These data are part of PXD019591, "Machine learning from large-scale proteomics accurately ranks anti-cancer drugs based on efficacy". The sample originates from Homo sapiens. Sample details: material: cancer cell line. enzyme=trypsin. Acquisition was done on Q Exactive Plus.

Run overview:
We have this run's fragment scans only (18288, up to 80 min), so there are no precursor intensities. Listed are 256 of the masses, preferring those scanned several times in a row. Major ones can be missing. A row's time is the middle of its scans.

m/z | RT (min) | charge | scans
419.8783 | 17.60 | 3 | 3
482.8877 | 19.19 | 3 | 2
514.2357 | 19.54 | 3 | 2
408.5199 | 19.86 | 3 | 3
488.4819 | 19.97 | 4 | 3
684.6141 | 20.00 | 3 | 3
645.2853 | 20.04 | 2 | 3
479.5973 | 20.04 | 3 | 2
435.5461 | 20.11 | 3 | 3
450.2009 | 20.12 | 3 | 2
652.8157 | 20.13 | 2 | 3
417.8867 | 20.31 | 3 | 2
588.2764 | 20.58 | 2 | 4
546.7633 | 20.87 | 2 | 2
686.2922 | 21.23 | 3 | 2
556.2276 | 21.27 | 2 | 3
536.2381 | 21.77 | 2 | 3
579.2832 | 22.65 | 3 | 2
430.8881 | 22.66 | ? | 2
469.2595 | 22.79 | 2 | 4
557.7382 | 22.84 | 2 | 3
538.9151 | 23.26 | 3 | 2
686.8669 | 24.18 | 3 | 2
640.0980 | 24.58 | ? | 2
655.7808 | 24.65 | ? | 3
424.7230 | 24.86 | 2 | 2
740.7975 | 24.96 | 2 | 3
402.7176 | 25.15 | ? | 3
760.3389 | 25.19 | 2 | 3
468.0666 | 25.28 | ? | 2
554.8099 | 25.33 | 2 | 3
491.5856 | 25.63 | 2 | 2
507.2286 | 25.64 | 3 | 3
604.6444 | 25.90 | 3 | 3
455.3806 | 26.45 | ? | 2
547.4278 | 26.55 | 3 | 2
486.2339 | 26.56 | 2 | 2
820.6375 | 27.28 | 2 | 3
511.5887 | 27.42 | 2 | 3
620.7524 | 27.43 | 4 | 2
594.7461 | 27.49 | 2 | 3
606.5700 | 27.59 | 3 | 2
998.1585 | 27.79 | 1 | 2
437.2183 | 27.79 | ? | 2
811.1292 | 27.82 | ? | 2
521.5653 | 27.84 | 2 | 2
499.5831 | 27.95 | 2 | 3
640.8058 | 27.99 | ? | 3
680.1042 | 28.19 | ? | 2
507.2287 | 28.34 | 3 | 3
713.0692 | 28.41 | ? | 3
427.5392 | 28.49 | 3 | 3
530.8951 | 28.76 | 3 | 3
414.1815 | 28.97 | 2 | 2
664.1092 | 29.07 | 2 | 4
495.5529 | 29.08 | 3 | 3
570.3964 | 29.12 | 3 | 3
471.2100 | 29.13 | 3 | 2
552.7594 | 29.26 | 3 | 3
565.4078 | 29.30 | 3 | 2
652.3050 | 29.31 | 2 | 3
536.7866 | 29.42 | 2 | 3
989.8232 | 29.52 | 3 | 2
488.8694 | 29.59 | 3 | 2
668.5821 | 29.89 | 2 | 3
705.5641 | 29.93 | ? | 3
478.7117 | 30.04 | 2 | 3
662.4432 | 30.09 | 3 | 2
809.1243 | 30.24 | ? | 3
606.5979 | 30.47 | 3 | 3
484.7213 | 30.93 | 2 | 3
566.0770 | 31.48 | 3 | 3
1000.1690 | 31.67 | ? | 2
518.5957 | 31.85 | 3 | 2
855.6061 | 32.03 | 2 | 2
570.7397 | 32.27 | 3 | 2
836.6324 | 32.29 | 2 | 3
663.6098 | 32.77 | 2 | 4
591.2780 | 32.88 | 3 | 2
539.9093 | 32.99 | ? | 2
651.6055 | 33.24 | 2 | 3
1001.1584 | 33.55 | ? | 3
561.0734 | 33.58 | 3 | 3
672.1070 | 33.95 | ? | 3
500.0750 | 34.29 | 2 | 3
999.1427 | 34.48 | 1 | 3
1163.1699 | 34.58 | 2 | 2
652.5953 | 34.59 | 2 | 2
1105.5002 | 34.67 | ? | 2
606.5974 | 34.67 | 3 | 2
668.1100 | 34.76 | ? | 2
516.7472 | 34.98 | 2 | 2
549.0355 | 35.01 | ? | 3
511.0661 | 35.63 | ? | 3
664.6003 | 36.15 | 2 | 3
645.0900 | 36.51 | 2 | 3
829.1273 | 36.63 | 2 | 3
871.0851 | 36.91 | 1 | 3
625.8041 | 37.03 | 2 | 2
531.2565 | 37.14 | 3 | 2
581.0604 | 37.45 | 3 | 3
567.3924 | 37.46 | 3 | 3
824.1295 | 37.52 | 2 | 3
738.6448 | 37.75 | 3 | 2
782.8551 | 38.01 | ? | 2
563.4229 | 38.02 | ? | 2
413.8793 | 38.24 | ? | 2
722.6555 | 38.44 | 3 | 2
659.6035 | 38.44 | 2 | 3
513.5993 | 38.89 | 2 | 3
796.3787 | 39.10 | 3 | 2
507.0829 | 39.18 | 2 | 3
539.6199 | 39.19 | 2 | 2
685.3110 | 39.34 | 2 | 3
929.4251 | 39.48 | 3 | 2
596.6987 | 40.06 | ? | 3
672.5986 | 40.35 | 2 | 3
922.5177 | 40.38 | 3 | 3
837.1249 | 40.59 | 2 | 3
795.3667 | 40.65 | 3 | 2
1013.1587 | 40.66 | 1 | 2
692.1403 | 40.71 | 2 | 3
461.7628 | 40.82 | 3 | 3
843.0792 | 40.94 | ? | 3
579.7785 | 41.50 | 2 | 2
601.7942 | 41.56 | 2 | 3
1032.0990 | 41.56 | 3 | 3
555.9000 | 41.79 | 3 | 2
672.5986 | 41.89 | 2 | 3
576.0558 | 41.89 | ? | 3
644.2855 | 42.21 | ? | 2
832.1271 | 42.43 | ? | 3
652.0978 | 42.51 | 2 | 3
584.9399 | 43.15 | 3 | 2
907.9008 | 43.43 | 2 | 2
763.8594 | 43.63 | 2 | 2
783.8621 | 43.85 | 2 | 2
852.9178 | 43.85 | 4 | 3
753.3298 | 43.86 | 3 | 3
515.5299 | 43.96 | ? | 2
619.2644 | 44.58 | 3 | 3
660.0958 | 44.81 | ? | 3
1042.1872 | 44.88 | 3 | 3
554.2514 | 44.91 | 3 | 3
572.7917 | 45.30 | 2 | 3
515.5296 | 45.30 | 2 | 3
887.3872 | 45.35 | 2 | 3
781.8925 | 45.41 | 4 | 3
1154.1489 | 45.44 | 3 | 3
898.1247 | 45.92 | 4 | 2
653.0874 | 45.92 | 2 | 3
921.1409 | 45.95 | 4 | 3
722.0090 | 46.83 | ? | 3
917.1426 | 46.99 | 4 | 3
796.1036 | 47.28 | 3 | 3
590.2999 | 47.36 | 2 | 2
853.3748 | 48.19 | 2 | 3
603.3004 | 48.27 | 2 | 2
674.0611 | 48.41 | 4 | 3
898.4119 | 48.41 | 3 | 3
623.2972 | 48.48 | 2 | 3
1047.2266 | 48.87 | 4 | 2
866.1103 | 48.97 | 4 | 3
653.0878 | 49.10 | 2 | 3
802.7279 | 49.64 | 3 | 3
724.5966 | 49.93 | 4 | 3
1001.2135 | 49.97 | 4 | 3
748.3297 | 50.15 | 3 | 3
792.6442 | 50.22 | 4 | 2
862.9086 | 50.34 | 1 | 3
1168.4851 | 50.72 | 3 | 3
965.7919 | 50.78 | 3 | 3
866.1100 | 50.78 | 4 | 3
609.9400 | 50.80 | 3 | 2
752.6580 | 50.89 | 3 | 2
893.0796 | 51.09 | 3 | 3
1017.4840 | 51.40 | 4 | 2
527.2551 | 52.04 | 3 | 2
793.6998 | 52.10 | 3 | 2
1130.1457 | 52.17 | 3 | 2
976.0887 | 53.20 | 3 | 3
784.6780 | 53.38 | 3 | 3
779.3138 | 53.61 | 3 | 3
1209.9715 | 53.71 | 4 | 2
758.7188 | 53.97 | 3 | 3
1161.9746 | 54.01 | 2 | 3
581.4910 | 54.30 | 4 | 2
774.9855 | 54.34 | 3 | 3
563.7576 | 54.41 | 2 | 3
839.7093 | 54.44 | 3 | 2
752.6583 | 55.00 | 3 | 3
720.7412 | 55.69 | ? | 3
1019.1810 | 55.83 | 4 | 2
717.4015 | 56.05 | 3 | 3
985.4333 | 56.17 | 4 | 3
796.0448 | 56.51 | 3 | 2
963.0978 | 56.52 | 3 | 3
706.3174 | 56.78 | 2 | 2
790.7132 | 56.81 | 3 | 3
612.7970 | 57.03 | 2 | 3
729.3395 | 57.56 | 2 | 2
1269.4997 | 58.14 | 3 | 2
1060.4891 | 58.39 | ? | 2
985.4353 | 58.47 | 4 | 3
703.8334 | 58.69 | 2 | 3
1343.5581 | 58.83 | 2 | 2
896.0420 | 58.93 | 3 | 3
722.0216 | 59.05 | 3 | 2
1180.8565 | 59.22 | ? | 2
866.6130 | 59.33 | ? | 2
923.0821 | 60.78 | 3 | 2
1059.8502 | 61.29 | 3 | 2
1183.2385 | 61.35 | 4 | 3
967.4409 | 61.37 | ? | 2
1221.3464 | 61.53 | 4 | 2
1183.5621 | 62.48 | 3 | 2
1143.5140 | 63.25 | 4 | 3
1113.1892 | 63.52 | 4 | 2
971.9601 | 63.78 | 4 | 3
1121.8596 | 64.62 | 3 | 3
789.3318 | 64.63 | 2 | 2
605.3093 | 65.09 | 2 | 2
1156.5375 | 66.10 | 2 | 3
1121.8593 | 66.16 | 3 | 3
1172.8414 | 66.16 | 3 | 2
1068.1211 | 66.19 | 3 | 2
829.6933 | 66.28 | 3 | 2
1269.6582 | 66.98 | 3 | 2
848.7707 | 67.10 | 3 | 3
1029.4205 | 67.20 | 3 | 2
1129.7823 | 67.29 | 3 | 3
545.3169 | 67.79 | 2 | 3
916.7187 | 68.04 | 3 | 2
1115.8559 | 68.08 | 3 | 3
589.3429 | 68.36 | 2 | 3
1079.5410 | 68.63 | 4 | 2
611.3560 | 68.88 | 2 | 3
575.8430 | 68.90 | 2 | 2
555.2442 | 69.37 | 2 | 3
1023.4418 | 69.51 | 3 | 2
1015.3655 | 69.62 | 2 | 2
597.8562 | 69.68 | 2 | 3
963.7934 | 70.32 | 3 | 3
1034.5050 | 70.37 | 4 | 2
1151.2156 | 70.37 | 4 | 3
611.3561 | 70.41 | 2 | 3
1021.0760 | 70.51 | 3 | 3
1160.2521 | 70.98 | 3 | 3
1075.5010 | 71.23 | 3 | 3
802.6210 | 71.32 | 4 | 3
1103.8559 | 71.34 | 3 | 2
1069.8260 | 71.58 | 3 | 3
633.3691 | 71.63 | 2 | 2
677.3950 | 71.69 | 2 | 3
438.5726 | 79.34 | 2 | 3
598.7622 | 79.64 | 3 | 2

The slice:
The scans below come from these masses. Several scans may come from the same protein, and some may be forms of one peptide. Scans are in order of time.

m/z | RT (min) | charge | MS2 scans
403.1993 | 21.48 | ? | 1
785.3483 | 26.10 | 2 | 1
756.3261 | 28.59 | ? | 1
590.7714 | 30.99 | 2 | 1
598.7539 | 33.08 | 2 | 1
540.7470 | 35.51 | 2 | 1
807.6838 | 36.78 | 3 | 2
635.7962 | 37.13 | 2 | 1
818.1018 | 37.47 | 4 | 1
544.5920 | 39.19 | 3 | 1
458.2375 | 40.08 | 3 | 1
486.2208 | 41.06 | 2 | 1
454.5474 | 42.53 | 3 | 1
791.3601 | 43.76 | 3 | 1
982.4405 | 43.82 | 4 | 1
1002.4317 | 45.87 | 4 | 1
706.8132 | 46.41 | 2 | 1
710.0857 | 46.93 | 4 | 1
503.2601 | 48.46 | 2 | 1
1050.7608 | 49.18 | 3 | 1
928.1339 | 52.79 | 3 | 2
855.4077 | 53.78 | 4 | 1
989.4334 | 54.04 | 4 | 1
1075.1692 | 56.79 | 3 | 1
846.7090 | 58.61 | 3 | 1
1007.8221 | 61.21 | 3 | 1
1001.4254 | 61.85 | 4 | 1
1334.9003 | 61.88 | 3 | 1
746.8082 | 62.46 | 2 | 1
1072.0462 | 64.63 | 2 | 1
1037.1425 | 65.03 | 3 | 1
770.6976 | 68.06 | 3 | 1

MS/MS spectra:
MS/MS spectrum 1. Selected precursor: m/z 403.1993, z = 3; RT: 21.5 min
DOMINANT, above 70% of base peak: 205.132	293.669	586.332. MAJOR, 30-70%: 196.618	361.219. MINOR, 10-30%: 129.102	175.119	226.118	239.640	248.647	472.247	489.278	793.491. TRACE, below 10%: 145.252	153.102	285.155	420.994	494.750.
Possible peptides:
* KAAS[Phospho]PSPQSVR	0.65
* KAASPS[Phospho]PQSVR	0.20
These differ only in where the modification sits.
From: Serine/arginine repetitive matrix protein 1 (SRRM1, Q8IYB3)
Annotated peaks (first sequence): y1 at 175.119, int PQ at 226.118, y5-NH3^2 at 285.155, y5^2 at 293.669, y3 at 361.219, y4-NH3 at 472.247, y4 at 489.278, y5 at 586.332

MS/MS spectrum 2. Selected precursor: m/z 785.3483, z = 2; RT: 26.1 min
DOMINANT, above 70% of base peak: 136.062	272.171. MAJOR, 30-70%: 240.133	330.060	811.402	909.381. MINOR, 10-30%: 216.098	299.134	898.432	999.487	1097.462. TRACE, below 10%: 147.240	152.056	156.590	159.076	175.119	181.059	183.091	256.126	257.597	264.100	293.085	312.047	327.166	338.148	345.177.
Possible peptides:
* ASVSQTSPQSASS[Phospho]PR	0.85
* ASVSQTSPQS[Phospho]ASSPR	0.05
* ASVSQTSPQSAS[Phospho]SPR	0.05
These differ only in where the modification sits.
From: RB1-inducible coiled-coil protein 1 (RB1CC1, Q8TDY2)
Annotated peaks (first sequence): b2 at 159.076, y1 at 175.119, int SQ at 216.098, b3-H2O at 240.133, y2 at 272.171, b4-H2O at 327.166, b4 at 345.177, y8-H3PO4 at 811.402, y9-H3PO4 at 898.432, y8 at 909.381, y10-H3PO4 at 999.487, y10 at 1097.462

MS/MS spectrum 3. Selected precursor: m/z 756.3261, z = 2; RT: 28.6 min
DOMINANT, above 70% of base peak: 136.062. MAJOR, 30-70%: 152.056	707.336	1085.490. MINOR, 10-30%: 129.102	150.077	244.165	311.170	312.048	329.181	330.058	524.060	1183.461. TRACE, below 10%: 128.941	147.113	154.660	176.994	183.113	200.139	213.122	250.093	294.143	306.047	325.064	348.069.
Possible peptides:
* KAEPSEVDMNS[Phospho]PK	0.60
* KAEPS[Phospho]EVDMNSPK	0.30
These differ only in where the modification sits.
From: Nucleolar RNA helicase 2 (DDX21, Q9NR30)
Annotated peaks (first sequence): y1-H2O at 129.102, y1 at 147.113, b2-NH3 at 183.113, b2 at 200.139, y2 at 244.165, b3-H2O at 311.170, b3 at 329.181, parent-H3PO4^2 at 707.336, y10-H3PO4 at 1085.490, y10 at 1183.461

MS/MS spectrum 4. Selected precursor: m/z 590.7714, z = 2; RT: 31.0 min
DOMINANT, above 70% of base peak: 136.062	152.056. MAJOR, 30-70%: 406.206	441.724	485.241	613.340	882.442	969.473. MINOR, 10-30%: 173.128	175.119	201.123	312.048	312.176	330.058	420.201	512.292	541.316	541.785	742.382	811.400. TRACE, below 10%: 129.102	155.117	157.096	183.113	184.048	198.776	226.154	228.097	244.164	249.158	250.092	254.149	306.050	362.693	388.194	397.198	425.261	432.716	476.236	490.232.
Possible peptides:
* LSAS[Phospho]ETSLHR	0.99
From: Early endosome antigen 1 (EEA1, Q15075)
Annotated peaks: a2 at 173.128, y1 at 175.119, b2-H2O at 183.113, b2 at 201.123, a3 at 244.164, b3-H2O at 254.149, y2 at 312.176, y6-H2O^2 at 362.693, y7-H3PO4^2 at 406.206, y3 at 425.261, y8-H3PO4^2 at 441.724, y9-H3PO4^2 at 485.241, y4 at 512.292, parent-H3PO4^2 at 541.785, y5 at 613.340, y6 at 742.382, y7-H3PO4 at 811.400, y8-H3PO4 at 882.442, y9-H3PO4 at 969.473

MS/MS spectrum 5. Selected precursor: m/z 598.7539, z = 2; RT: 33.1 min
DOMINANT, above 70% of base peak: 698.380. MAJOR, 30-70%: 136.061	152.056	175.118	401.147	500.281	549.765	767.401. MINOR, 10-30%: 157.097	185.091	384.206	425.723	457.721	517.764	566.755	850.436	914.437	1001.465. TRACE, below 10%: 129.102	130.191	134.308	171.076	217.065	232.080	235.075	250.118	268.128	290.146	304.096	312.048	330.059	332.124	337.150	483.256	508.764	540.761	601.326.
Possible peptides: not identified

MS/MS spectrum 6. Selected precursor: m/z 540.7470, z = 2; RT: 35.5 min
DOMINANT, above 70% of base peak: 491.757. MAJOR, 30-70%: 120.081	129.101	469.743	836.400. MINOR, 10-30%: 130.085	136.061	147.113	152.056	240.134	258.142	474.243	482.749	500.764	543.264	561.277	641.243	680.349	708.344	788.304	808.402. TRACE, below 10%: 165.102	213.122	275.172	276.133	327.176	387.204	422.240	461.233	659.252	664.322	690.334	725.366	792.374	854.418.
Possible peptides:
* RTS[Phospho]FSFQK	0.90
Annotated peaks: F immonium at 120.081, y1-H2O at 129.101, y1-NH3 at 130.085, y1 at 147.113, y2-NH3 at 258.142, y2 at 275.172, int FQ at 276.133, b3-H3PO4 at 327.176, y3 at 422.240, b4-H3PO4 at 474.243, parent-H3PO4^2 at 491.757, b5-H3PO4 at 561.277, b5-H2O at 641.243, b5 at 659.252, b6-H3PO4 at 708.344, y6-H3PO4 at 725.366, b6-H2O at 788.304, b7-H3PO4 at 836.400

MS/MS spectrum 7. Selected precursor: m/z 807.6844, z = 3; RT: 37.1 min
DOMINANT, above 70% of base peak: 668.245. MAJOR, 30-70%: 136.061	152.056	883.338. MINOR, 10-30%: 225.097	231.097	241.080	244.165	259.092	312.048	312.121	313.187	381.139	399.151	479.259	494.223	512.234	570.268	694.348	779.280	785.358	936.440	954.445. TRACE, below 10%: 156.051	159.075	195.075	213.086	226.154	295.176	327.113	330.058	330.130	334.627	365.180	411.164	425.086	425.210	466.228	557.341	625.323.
Possible peptides:
* EEASLLSHSPGTSNQSQPC[Carbamidomethyl]S[Phospho]PK	0.90
From: mRNA (2'-O-methyladenosine-N(6)-)-methyltransferase (PCIF1, Q9H4Z3)
Annotated peaks: int AS at 159.075, int SH at 225.097, y2-H2O at 226.154, a2 at 231.097, b2-H2O at 241.080, y2 at 244.165, b2 at 259.092, b3-H2O at 312.121, y3-H3PO4 at 313.187, b3 at 330.130, y5^2 at 334.627, b4-H2O at 399.151, y3 at 411.164, int PC[Carbamidomethyl]S[Phospho] at 425.086, b8-H2O^2 at 425.210, b5-H2O at 512.234, y5-H3PO4 at 570.268, b6-H2O at 625.323, y5 at 668.245, y6-NH3 at 779.280, y7-H3PO4 at 785.358, y7 at 883.338, b9-H2O at 936.440, b9 at 954.445

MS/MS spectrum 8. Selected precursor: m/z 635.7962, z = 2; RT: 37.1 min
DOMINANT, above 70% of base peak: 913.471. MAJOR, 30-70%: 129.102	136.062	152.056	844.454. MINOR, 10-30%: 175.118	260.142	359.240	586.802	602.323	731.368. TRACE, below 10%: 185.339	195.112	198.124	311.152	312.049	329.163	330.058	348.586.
Possible peptides:
* MKS[Phospho]LEQDALR	0.99
From: Protein scribble homolog (SCRIB, Q14160)
Annotated peaks: y1 at 175.118, b2 at 260.142, b3-H3PO4 at 329.163, y3 at 359.240, parent-H3PO4^2 at 586.802, y5 at 602.323, y6 at 731.368, y7 at 844.454, y8-H3PO4 at 913.471

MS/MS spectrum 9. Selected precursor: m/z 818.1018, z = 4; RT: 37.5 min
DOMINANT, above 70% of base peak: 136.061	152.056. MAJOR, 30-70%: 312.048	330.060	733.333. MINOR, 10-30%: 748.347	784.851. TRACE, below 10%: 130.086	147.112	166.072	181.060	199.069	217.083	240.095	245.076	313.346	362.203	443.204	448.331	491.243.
Possible peptides:
* EDS[Phospho]TSIKGNSDQDSFLHENSLHQEESQK	0.20
* EDSTS[Phospho]IKGNSDQDSFLHENSLHQEESQK	0.20
* EDSTSIKGNS[Phospho]DQDSFLHENSLHQEESQK	0.20
* EDSTSIKGNSDQDS[Phospho]FLHENSLHQEESQK	0.20
* anything else	0.20
These differ only in where the modification sits.
From: Isoform 2 of Oxidation resistance protein 1 (OXR1, Q8N573-2) (or a close relative), if the peptide is right
Annotated peaks (first sequence): y1-NH3 at 130.086, y1 at 147.112, a2 at 217.083, b2 at 245.076, y3 at 362.203, y7^2 at 443.204, y4 at 491.243, y12^2 at 733.333, y6 at 748.347

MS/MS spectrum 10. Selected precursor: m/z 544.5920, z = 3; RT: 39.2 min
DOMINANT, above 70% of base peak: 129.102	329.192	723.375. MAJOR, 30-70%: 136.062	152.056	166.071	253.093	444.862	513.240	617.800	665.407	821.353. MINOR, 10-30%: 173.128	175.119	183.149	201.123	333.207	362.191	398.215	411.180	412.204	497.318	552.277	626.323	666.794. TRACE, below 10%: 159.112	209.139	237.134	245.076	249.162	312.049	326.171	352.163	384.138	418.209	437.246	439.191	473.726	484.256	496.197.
Possible peptides:
* LSVHDMKPLDS[Phospho]PGR	0.99
From: Thyroid receptor-interacting protein 11 (TRIP11, Q15643)
Annotated peaks: a2 at 173.128, y1 at 175.119, b2 at 201.123, int VH-CO at 209.139, int VH at 237.134, int HD at 253.093, int PLD at 326.171, y3 at 329.192, int VHD at 352.163, y7-H3PO4^2 at 362.191, y4-H3PO4 at 398.215, y7^2 at 411.180, b4 at 437.246, int SVHD at 439.191, y11^3 at 444.862, y5-H3PO4 at 513.240, b5 at 552.277, y11-H3PO4^2 at 617.800, y6-H3PO4 at 626.323, y11^2 at 666.794, y7-H3PO4 at 723.375, y7 at 821.353

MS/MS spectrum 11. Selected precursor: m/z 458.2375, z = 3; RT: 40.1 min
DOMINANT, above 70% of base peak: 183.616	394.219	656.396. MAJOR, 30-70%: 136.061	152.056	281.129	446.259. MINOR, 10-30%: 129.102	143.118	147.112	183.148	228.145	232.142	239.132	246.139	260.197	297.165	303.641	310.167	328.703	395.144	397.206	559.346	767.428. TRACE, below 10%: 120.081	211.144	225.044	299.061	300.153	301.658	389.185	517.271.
Possible peptides:
* ARS[Phospho]PPQPLGELK	0.99
From: Uncharacterized protein MISP3 (MISP3, Q96FF7)
Annotated peaks: y1-H2O at 129.102, y1 at 147.112, int PL-CO at 183.148, int PL at 211.144, b2 at 228.145, b5-H3PO4^2 at 246.139, y2 at 260.197, b3-H3PO4 at 297.165, int LGE at 300.153, b6-H3PO4^2 at 310.167, y6^2 at 328.703, b4-H3PO4 at 394.219, b3 at 395.144, int PLGE at 397.206, y4 at 446.259, y5 at 559.346, y6 at 656.396, y7-NH3 at 767.428

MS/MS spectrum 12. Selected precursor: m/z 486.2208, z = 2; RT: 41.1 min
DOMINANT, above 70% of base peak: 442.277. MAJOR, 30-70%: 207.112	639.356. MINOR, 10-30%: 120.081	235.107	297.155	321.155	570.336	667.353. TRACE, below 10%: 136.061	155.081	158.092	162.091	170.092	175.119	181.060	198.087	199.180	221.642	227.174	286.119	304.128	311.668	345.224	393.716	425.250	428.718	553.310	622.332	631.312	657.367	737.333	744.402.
Possible peptides:
* SFS[Phospho]QPGLR	0.99
From: TBC1 domain family member 1 (TBC1D1, Q86TI0)
Annotated peaks: F immonium at 120.081, int PG at 155.081, y1-NH3 at 158.092, y1 at 175.119, a2 at 207.112, y4^2 at 221.642, b2 at 235.107, b3-H3PO4 at 304.128, y3 at 345.224, y7-H3PO4^2 at 393.716, y4-NH3 at 425.250, y4 at 442.277, y5-NH3 at 553.310, y5 at 570.336, y6-H3PO4 at 639.356, y6 at 737.333

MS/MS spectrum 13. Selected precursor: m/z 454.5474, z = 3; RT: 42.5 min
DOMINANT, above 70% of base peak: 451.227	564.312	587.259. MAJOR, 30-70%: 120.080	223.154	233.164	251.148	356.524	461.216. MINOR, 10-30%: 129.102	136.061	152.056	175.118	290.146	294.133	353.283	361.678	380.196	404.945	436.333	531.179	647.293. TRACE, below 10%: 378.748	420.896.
Possible peptides:
* HIEALLGS[Phospho]PC[Carbamidomethyl]GK	0.99
From: Isoform 3 of Cysteine--tRNA ligase, cytoplasmic (CARS1, P49589-3)
Annotated peaks: y1-H2O at 129.102, a2 at 223.154, b2 at 251.148, y6-H3PO4^2 at 294.133, b3 at 380.196, b4 at 451.227, y4 at 461.216, b5 at 564.312, y6-H3PO4 at 587.259

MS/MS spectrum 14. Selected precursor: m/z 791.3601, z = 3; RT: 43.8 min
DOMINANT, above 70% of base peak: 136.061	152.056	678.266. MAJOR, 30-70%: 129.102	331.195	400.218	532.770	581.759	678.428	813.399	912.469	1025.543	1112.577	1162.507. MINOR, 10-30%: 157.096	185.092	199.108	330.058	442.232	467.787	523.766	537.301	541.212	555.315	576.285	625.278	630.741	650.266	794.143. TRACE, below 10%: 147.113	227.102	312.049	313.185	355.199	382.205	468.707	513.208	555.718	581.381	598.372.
Possible peptides:
* SPEKIEEVLSPEGS[Phospho]PSKS[Phospho]PSK	0.70
* SPEKIEEVLSPEGSPS[Phospho]KS[Phospho]PSK	0.20
These differ only in where the modification sits.
From: Gamma-adducin (ADD3, Q9UEY8)
Annotated peaks (first sequence): y1-H2O at 129.102, y1 at 147.113, a2 at 157.096, b2 at 185.092, int PE-CO at 199.108, int PE at 227.102, y3-H2O at 313.185, y3 at 331.195, int PEK at 355.199, y4-H3PO4 at 400.218, b4 at 442.232, y9-H3PO4^2 at 468.707, b5-H2O at 537.301, b5 at 555.315, y11-H3PO4^2 at 581.759, y12-H3PO4^2 at 625.278, y11^2 at 630.741, b7 at 813.399, b8 at 912.469, b9 at 1025.543, b10 at 1112.577, y11-H3PO4 at 1162.507

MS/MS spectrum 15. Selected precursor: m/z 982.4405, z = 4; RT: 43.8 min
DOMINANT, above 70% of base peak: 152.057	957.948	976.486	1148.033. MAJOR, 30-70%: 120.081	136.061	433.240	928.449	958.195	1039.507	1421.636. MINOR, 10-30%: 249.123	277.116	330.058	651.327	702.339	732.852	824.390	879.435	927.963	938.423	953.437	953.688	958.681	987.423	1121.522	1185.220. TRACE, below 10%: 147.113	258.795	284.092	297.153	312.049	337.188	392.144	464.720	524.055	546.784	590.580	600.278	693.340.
Possible peptides:
* FEDYLREPAQGDLGC[Carbamidomethyl]GS[Phospho]PPHRPPAPSSPEGPDTGQK	0.90
From: Isoform 2 of Oxidation resistance protein 1 (OXR1, Q8N573-2)
Annotated peaks: F immonium at 120.081, y1 at 147.113, a2 at 249.123, b2 at 277.116, int PAQ at 297.153, b3 at 392.144, y4 at 433.240, y9^2 at 464.720, y12^2 at 600.278, y19^3 at 651.327, y7 at 702.339, y15^2 at 732.852, b6 at 824.390, y17^2 at 879.435, y18^2 at 927.963, y9 at 928.449, b7 at 953.437, parent-H3PO4^4 at 957.948, parent-H3PO4^4+i at 958.195, y19^2 at 976.486, y21-H3PO4^2 at 1039.507, b9 at 1121.522, y23-H3PO4^2 at 1148.033, b12 at 1421.636

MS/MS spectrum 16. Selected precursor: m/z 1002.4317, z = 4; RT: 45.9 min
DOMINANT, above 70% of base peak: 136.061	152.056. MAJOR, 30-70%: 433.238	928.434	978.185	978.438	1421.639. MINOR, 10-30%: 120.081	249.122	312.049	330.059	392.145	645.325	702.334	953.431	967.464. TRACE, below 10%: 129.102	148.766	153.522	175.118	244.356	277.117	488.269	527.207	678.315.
Compared with scan 15, this peptide measures about 79.96 Da heavier. Recurring here: scan 15's b2, b3, b7, b12, y4, y7 and y9.
Possible peptides:
* FEDYLREPAQGDLGC[Carbamidomethyl]GS[Phospho]PPHRPPAPSS[Phospho]PEGPDTGQK	0.75
* FEDYLREPAQGDLGC[Carbamidomethyl]GS[Phospho]PPHRPPAPS[Phospho]SPEGPDTGQK	0.15
* anything else	0.10
These differ only in where the modification sits.
From: Isoform 2 of Oxidation resistance protein 1 (OXR1, Q8N573-2)
Annotated peaks (first sequence): F immonium at 120.081, y1-H2O at 129.102, a2 at 249.122, b2 at 277.117, b3 at 392.145, y4 at 433.238, int PPHR at 488.269, y6 at 645.325, y7 at 702.334, y9 at 928.434, b7 at 953.431, y19-H3PO4^2 at 967.464, b12 at 1421.639

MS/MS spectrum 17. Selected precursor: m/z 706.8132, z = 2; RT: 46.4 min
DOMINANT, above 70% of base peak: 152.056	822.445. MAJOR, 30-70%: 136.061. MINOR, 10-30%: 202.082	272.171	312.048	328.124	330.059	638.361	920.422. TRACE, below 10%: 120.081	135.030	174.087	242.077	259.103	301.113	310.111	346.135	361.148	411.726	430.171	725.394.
Possible peptides:
* NSGSFPSPSIS[Phospho]PR	0.80
* NSGSFPSPS[Phospho]ISPR	0.15
* NSGSFPS[Phospho]PSISPR	0.05
These differ only in where the modification sits.
From: Microtubule-associated tumor suppressor 1 (MTUS1, Q9ULD2)
Annotated peaks (first sequence): F immonium at 120.081, a2 at 174.087, b2 at 202.082, b3-NH3 at 242.077, b3 at 259.103, y2 at 272.171, b4-H2O at 328.124, b4 at 346.135, y8-H3PO4^2 at 411.726, y6-H3PO4 at 638.361, y7-H3PO4 at 725.394, y8-H3PO4 at 822.445, y8 at 920.422

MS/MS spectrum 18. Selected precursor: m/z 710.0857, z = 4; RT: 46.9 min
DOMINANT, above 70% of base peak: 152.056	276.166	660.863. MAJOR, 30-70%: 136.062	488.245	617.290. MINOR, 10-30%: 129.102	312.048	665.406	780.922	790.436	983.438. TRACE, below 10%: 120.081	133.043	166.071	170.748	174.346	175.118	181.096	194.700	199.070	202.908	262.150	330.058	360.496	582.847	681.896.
Possible peptides:
* KLGPGRPLPTFPTS[Phospho]EC[Carbamidomethyl]TSDVEPDTR	0.40
* KLGPGRPLPTFPTSEC[Carbamidomethyl]TS[Phospho]DVEPDTR	0.30
* KLGPGRPLPTFPTSEC[Carbamidomethyl]T[Phospho]SDVEPDTR	0.15
* KLGPGRPLPTFPT[Phospho]SEC[Carbamidomethyl]TSDVEPDTR	0.05
These differ only in where the modification sits.
From: ATP-dependent RNA helicase DDX54 (DDX54, Q8TDD1)
Annotated peaks (first sequence): F immonium at 120.081, C(cam) immonium at 133.043, y1 at 175.118, y2 at 276.166, y4 at 488.245, b11^2 at 582.847, y5 at 617.290, b13^2 at 681.896, b15-H3PO4^2 at 780.922

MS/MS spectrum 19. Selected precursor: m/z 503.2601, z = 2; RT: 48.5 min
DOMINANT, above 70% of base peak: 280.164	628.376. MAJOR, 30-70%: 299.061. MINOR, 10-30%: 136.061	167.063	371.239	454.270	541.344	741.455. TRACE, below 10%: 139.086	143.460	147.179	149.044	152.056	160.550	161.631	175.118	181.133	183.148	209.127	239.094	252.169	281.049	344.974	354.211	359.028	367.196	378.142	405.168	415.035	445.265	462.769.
Possible peptides:
* S[Phospho]PLSGIPVR	0.99
From: Cytospin-B (SPECC1, Q5M775)
Annotated peaks: y1 at 175.118, b3-H3PO4 at 280.164, y3-NH3 at 354.211, b4-H3PO4 at 367.196, y3 at 371.239, b3 at 378.142, parent-H3PO4^2 at 454.270, y5 at 541.344, y6 at 628.376, y7 at 741.455

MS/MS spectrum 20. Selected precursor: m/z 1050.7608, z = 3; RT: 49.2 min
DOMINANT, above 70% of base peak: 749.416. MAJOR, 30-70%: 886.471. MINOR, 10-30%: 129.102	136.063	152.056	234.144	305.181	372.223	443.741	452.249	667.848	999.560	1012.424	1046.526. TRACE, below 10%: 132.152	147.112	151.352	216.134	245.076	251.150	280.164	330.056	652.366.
Possible peptides:
* KSGVSS[Phospho]DNEDDDDEEDGNYLHPSLFASK	0.45
* KSGVS[Phospho]SDNEDDDDEEDGNYLHPSLFASK	0.40
* KS[Phospho]GVSSDNEDDDDEEDGNYLHPSLFASK	0.05
These differ only in where the modification sits.
From: Splicing factor, suppressor of white-apricot homolog (SFSWAP, Q12872)
Annotated peaks (first sequence): y1-H2O at 129.102, y1 at 147.112, b2 at 216.134, y2 at 234.144, int ED at 245.076, int LH at 251.150, y3 at 305.181, b4 at 372.223, y8^2 at 443.741, y4 at 452.249, y6 at 652.366, y7 at 749.416, y8 at 886.471, y9 at 999.560

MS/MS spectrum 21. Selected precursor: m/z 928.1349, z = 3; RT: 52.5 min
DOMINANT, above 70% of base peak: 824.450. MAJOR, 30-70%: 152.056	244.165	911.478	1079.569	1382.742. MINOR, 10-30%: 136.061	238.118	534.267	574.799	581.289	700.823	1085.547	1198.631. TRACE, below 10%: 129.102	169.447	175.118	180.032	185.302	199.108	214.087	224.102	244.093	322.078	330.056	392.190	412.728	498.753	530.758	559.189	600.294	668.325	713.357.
Possible peptides:
* KADTTTPTPTAILAPGS[Phospho]PASPPGSLEPK	0.90
From: Bromodomain-containing protein 2 (BRD2, P25440)
Annotated peaks: y1-H2O at 129.102, int TP at 199.108, y2 at 244.165, int PGS[Phospho] at 322.078, y8^2 at 412.728, b10-H2O^2 at 498.753, b11-H2O^2 at 534.267, y12-H3PO4^2 at 574.799, int PPGSLE at 581.289, b6-H2O at 600.294, y14^2 at 700.823, y8 at 824.450, y9 at 911.478, y11 at 1079.569, b11 at 1085.547, b12 at 1198.631, b14 at 1382.742

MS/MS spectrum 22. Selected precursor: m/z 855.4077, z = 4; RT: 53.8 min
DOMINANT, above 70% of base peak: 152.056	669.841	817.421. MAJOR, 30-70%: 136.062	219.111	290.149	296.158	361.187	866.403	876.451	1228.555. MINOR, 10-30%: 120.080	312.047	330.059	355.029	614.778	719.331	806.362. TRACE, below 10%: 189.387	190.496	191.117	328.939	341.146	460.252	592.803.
Possible peptides:
* AFAAVPTSHPPEDAPAQPPTPGPAAS[Phospho]PEQLSFR	0.90
From: Protein scribble homolog (SCRIB, Q14160)
Annotated peaks: F immonium at 120.080, a2 at 191.117, b2 at 219.111, b3 at 290.149, int PPT at 296.158, b4 at 361.187, b5 at 460.252, y11-H3PO4^2 at 592.803, y13-H3PO4^2 at 669.841, y16-H3PO4^2 at 817.421, y16^2 at 866.403, y7 at 876.451

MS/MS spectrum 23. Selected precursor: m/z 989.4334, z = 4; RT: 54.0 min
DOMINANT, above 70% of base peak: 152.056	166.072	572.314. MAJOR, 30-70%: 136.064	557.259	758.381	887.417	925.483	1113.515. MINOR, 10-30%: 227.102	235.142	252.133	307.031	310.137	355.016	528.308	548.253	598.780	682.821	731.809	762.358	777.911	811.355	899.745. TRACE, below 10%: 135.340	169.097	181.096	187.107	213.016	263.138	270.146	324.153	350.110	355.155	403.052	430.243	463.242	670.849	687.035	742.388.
Possible peptides:
* YVEPPEM[Oxidation]IGPM[Oxidation]RPEQFSDEVEPAT[Phospho]PEEGEPATQR	0.60
* anything else	0.40
From: G antigen 13 (GAGE13, Q4V321) (or a close relative), if the peptide is right
Annotated peaks: int PA at 169.097, int EP at 227.102, a2 at 235.142, int PAT-H2O at 252.133, b2 at 263.138, int PAT at 270.146, int EPP at 324.153, int PAT[Phospho] at 350.110, y10-H2O^2 at 548.253, y10^2 at 557.259, y5 at 572.314, y11-H3PO4^2 at 598.780, y13-H3PO4^2 at 682.821, y13^2 at 731.809, y7 at 758.381, y8 at 887.417, y10 at 1113.515

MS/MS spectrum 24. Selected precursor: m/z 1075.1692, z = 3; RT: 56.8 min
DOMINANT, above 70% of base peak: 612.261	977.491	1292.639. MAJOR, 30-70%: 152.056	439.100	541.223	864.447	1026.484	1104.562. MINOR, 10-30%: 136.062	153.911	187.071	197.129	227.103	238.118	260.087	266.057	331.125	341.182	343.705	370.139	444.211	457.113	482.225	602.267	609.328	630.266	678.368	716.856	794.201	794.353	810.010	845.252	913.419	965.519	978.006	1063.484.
Possible peptides:
* EGLSGDALSSPSAPEPVVGT[Phospho]PDDKLDADYIK	0.90
From: SEC14-like protein 1 (SEC14L1, Q92503)
Annotated peaks: b2 at 187.071, int PV at 197.129, int PE at 227.103, int SGD at 260.087, int SGDA at 331.125, b5 at 444.211, int PSAPE at 482.225, b6-H2O at 541.223, y5 at 609.328, b7-H2O at 612.261, b7 at 630.266, y13-H3PO4^2 at 716.856, y16-H3PO4^2 at 864.447, y16^2 at 913.419, y8 at 965.519, y18-H3PO4^2 at 977.491, y18^2 at 1026.484, y11 at 1292.639

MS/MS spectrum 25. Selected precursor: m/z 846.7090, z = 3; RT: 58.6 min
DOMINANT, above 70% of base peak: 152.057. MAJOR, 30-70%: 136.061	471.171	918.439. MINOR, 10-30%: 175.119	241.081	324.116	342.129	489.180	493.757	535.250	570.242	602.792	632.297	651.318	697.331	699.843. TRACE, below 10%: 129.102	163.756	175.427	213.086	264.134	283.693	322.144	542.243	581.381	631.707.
Possible peptides: not identified

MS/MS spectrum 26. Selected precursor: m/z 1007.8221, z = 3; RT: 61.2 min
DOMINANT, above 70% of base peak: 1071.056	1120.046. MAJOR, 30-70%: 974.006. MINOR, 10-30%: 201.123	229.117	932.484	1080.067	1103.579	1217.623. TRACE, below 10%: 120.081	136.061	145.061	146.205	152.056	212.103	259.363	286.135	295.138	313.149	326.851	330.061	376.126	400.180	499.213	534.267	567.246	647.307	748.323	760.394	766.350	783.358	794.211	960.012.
Possible peptides:
* DLGNPNTAPPT[Phospho]PELHGINPVFLSSNPSR	0.90
From: Polyhomeotic-like protein 1 (PHC1, P78364)
Annotated peaks: F immonium at 120.081, a2 at 201.123, int NP at 212.103, b2 at 229.117, b3 at 286.135, int PNT-H2O at 295.138, int PNT at 313.149, int PPT[Phospho] at 376.126, b4 at 400.180, int PELHG at 534.267, y6 at 647.307, y7 at 760.394, b8 at 783.358, y17^2 at 932.484, y18-H3PO4^2 at 974.006, y20-H3PO4^2 at 1071.056, y10 at 1103.579, y20^2 at 1120.046, y11 at 1217.623

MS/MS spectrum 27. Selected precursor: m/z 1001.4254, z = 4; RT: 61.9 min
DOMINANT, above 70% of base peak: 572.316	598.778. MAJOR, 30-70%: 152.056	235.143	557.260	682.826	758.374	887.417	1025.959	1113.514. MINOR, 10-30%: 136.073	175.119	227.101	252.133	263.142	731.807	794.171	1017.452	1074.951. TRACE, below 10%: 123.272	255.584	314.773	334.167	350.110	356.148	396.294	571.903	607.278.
Possible peptides:
* YVEPPEMIGPMRPEQFS[Phospho]DEVEPAT[Phospho]PEEGEPATQR	0.90
From: G antigen 13 (GAGE13, Q4V321) (or a close relative)
Annotated peaks: Y immonium at 136.073, y1 at 175.119, int EP at 227.101, a2 at 235.143, b2 at 263.142, int PAT[Phospho] at 350.110, y10^2 at 557.260, y5 at 572.316, y11-H3PO4^2 at 598.778, y13-H3PO4^2 at 682.826, y13^2 at 731.807, y7 at 758.374, y8 at 887.417, b17-H2O^2 at 1025.959, b10 at 1113.514

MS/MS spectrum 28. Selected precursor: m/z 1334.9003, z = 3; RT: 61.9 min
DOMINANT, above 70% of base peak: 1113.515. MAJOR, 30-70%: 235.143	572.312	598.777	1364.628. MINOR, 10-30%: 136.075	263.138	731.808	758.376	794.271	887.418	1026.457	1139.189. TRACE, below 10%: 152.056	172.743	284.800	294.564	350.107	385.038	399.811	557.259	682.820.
Same neutral mass as scan 27, in a different charge state and at about the same time. The peaks in common include scan 27's b2, b10, y5, y7, y8, y10^2 and y13^2.
Possible peptides:
* YVEPPEMIGPMRPEQFS[Phospho]DEVEPAT[Phospho]PEEGEPATQR	0.60
* anything else	0.40
From: G antigen 13 (GAGE13, Q4V321) (or a close relative), if the peptide is right
Annotated peaks: Y immonium at 136.075, a2 at 235.143, b2 at 263.138, int PAT[Phospho] at 350.107, y10^2 at 557.259, y5 at 572.312, y11-H3PO4^2 at 598.777, y13-H3PO4^2 at 682.820, y13^2 at 731.808, y7 at 758.376, y8 at 887.418, b10 at 1113.515, y13-H3PO4 at 1364.628

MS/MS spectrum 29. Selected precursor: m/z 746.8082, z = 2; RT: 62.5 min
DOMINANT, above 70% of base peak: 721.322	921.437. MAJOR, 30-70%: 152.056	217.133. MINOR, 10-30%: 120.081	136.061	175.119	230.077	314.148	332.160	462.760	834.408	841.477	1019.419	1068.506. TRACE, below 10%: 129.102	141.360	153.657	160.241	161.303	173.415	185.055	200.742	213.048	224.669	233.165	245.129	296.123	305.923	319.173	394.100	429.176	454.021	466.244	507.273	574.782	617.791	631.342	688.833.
Possible peptides:
* DNPFSLGES[Phospho]FGSR	0.99
From: ADP-ribosylation factor GTPase-activating protein 2 (ARFGAP2, Q8N6H7)
Annotated peaks: F immonium at 120.081, y1 at 175.119, b2-NH3 at 213.048, b2 at 230.077, y2-NH3 at 245.129, int PFS-H2O at 314.148, y3 at 319.173, int PFS at 332.160, y4 at 466.244, y7-H3PO4 at 721.322, y8-H3PO4 at 834.408, y9-H3PO4 at 921.437, y9 at 1019.419, y10-H3PO4 at 1068.506

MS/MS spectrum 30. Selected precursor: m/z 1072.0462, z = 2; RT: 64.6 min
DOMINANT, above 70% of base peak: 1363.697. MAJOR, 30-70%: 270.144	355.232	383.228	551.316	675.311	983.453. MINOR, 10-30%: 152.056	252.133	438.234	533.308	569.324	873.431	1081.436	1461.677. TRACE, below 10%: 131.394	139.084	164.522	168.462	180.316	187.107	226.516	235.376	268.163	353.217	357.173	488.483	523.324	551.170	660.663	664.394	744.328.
Possible peptides:
* SVLPTAIPAVLPAAS[Phospho]PC[Carbamidomethyl]SSPK	0.90
From: Serine/threonine-protein kinase D3 (PRKD3, O94806)
Annotated peaks: b2 at 187.107, int PTA-H2O at 252.133, int PAV at 268.163, int PTA at 270.144, int AIPA at 353.217, int LPTA at 383.228, b6-H2O at 551.316, b6 at 569.324, b7-H2O at 664.394, y6 at 675.311, y7-H3PO4 at 744.328, y10-H3PO4 at 983.453, y10 at 1081.436, y14-H3PO4 at 1363.697, y14 at 1461.677

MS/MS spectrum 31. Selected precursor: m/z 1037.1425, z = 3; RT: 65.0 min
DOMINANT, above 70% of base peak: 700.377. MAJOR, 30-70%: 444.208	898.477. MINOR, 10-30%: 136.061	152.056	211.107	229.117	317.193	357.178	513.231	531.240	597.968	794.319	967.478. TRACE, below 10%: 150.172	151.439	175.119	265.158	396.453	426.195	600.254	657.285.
Possible peptides:
* [Acetyl]-SVQSSSGSLEGPPSWSQLSTS[Phospho]PTPGSAAAAR	0.45
* [Acetyl]-SVQSSSGSLEGPPSWSQLS[Phospho]TSPTPGSAAAAR	0.20
* [Acetyl]-SVQSSSGSLEGPPSWSQLST[Phospho]SPTPGSAAAAR	0.05
* anything else	0.30
These differ only in where the modification sits.
From: Serine/threonine-protein kinase tousled-like 1 (TLK1, Q9UKI8), if the peptide is right
Annotated peaks (first sequence): y1 at 175.119, b2-H2O at 211.107, b2 at 229.117, y3 at 317.193, b3 at 357.178, b4-H2O at 426.195, b4 at 444.208, b5-H2O at 513.231, b5 at 531.240, b6-H2O at 600.254, b7-H2O at 657.285, y8 at 700.377, y10 at 898.477, y11-H3PO4 at 967.478

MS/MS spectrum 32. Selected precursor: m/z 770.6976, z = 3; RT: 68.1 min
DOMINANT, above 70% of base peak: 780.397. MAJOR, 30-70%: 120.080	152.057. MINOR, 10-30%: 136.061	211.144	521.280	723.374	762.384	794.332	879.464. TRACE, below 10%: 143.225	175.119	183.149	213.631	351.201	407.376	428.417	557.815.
Possible peptides:
* SFTQSS[Phospho]PTFPLASVGTTFAQR	0.30
* SFTQSSPTFPLAS[Phospho]VGTTFAQR	0.20
* S[Phospho]FTQSSPTFPLASVGTTFAQR	0.15
* SFTQS[Phospho]SPTFPLASVGTTFAQR	0.10
* anything else	0.25
These differ only in where the modification sits.
From: RNA-binding protein 20 (RBM20, Q5T481), if the peptide is right
Annotated peaks (first sequence): F immonium at 120.080, y1 at 175.119, int PL-CO at 183.149, int PL at 211.144, y4 at 521.280, y6 at 723.374, y7-H2O at 762.384, y7 at 780.397, y8 at 879.464

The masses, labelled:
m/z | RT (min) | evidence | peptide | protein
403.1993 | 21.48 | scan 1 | KAAS[Phospho]PSPQSVR (site uncertain) | SRRM1
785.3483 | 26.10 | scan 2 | ASVSQTSPQSASS[Phospho]PR (site uncertain) | RB1CC1
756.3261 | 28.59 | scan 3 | KAEPSEVDMNS[Phospho]PK (site uncertain) | DDX21
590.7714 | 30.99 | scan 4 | LSAS[Phospho]ETSLHR | EEA1
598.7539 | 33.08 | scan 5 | not assigned | -
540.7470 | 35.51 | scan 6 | RTS[Phospho]FSFQK | -
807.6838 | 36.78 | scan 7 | EEASLLSHSPGTSNQSQPC[Carbamidomethyl]S[Phospho]PK | PCIF1
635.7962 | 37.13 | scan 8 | MKS[Phospho]LEQDALR | SCRIB
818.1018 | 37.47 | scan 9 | EDS[Phospho]TSIKGNSDQDSFLHENSLHQEESQK (only a guess) | OXR1 (or a close relative), if the peptide is right
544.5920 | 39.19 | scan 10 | LSVHDMKPLDS[Phospho]PGR | TRIP11
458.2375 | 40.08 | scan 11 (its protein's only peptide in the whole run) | ARS[Phospho]PPQPLGELK | MISP3 (rests on one peptide)
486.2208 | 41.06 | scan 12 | SFS[Phospho]QPGLR | TBC1D1
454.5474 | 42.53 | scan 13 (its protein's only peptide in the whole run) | HIEALLGS[Phospho]PC[Carbamidomethyl]GK | CARS1 (rests on one peptide)
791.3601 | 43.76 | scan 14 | SPEKIEEVLSPEGS[Phospho]PSKS[Phospho]PSK (site uncertain) | ADD3
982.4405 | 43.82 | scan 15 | FEDYLREPAQGDLGC[Carbamidomethyl]GS[Phospho]PPHRPPAPSSPEGPDTGQK | OXR1
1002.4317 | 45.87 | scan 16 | FEDYLREPAQGDLGC[Carbamidomethyl]GS[Phospho]PPHRPPAPSS[Phospho]PEGPDTGQK (site uncertain) | OXR1
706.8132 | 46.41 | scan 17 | NSGSFPSPSIS[Phospho]PR (site uncertain) | MTUS1
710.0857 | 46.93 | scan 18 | KLGPGRPLPTFPTS[Phospho]EC[Carbamidomethyl]TSDVEPDTR (site uncertain) | DDX54
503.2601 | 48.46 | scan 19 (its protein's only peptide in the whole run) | S[Phospho]PLSGIPVR | SPECC1 (rests on one peptide)
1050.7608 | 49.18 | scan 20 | KSGVSS[Phospho]DNEDDDDEEDGNYLHPSLFASK (site uncertain) | SFSWAP
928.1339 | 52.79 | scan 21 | KADTTTPTPTAILAPGS[Phospho]PASPPGSLEPK | BRD2
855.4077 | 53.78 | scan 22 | AFAAVPTSHPPEDAPAQPPTPGPAAS[Phospho]PEQLSFR | SCRIB
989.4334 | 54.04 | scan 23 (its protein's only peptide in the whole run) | YVEPPEM[Oxidation]IGPM[Oxidation]RPEQFSDEVEPAT[Phospho]PEEGEPATQR (uncertain) | GAGE13 (or a close relative), if the peptide is right (rests on one peptide)
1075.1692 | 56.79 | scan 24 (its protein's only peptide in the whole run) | EGLSGDALSSPSAPEPVVGT[Phospho]PDDKLDADYIK | SEC14L1 (rests on one peptide)
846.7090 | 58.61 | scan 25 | not assigned | -
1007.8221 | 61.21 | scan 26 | DLGNPNTAPPT[Phospho]PELHGINPVFLSSNPSR | PHC1
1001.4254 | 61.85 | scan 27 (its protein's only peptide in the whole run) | YVEPPEMIGPMRPEQFS[Phospho]DEVEPAT[Phospho]PEEGEPATQR | GAGE13 (or a close relative) (rests on one peptide)
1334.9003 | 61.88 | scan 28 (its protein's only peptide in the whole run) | YVEPPEMIGPMRPEQFS[Phospho]DEVEPAT[Phospho]PEEGEPATQR (uncertain) | GAGE13 (or a close relative), if the peptide is right (rests on one peptide)
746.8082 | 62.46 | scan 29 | DNPFSLGES[Phospho]FGSR | ARFGAP2
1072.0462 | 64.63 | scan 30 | SVLPTAIPAVLPAAS[Phospho]PC[Carbamidomethyl]SSPK | PRKD3
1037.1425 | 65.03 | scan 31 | [Acetyl]-SVQSSSGSLEGPPSWSQLSTS[Phospho]PTPGSAAAAR (only a guess) | TLK1, if the peptide is right
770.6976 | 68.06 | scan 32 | SFTQSS[Phospho]PTFPLASVGTTFAQR (only a guess) | RBM20, if the peptide is right

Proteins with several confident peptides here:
- Scans 8 and 22: 2 peptides of Protein scribble homolog (SCRIB, Q14160). These scans cover residues 1323-1355 and 1506-1515 of its 1655 residues.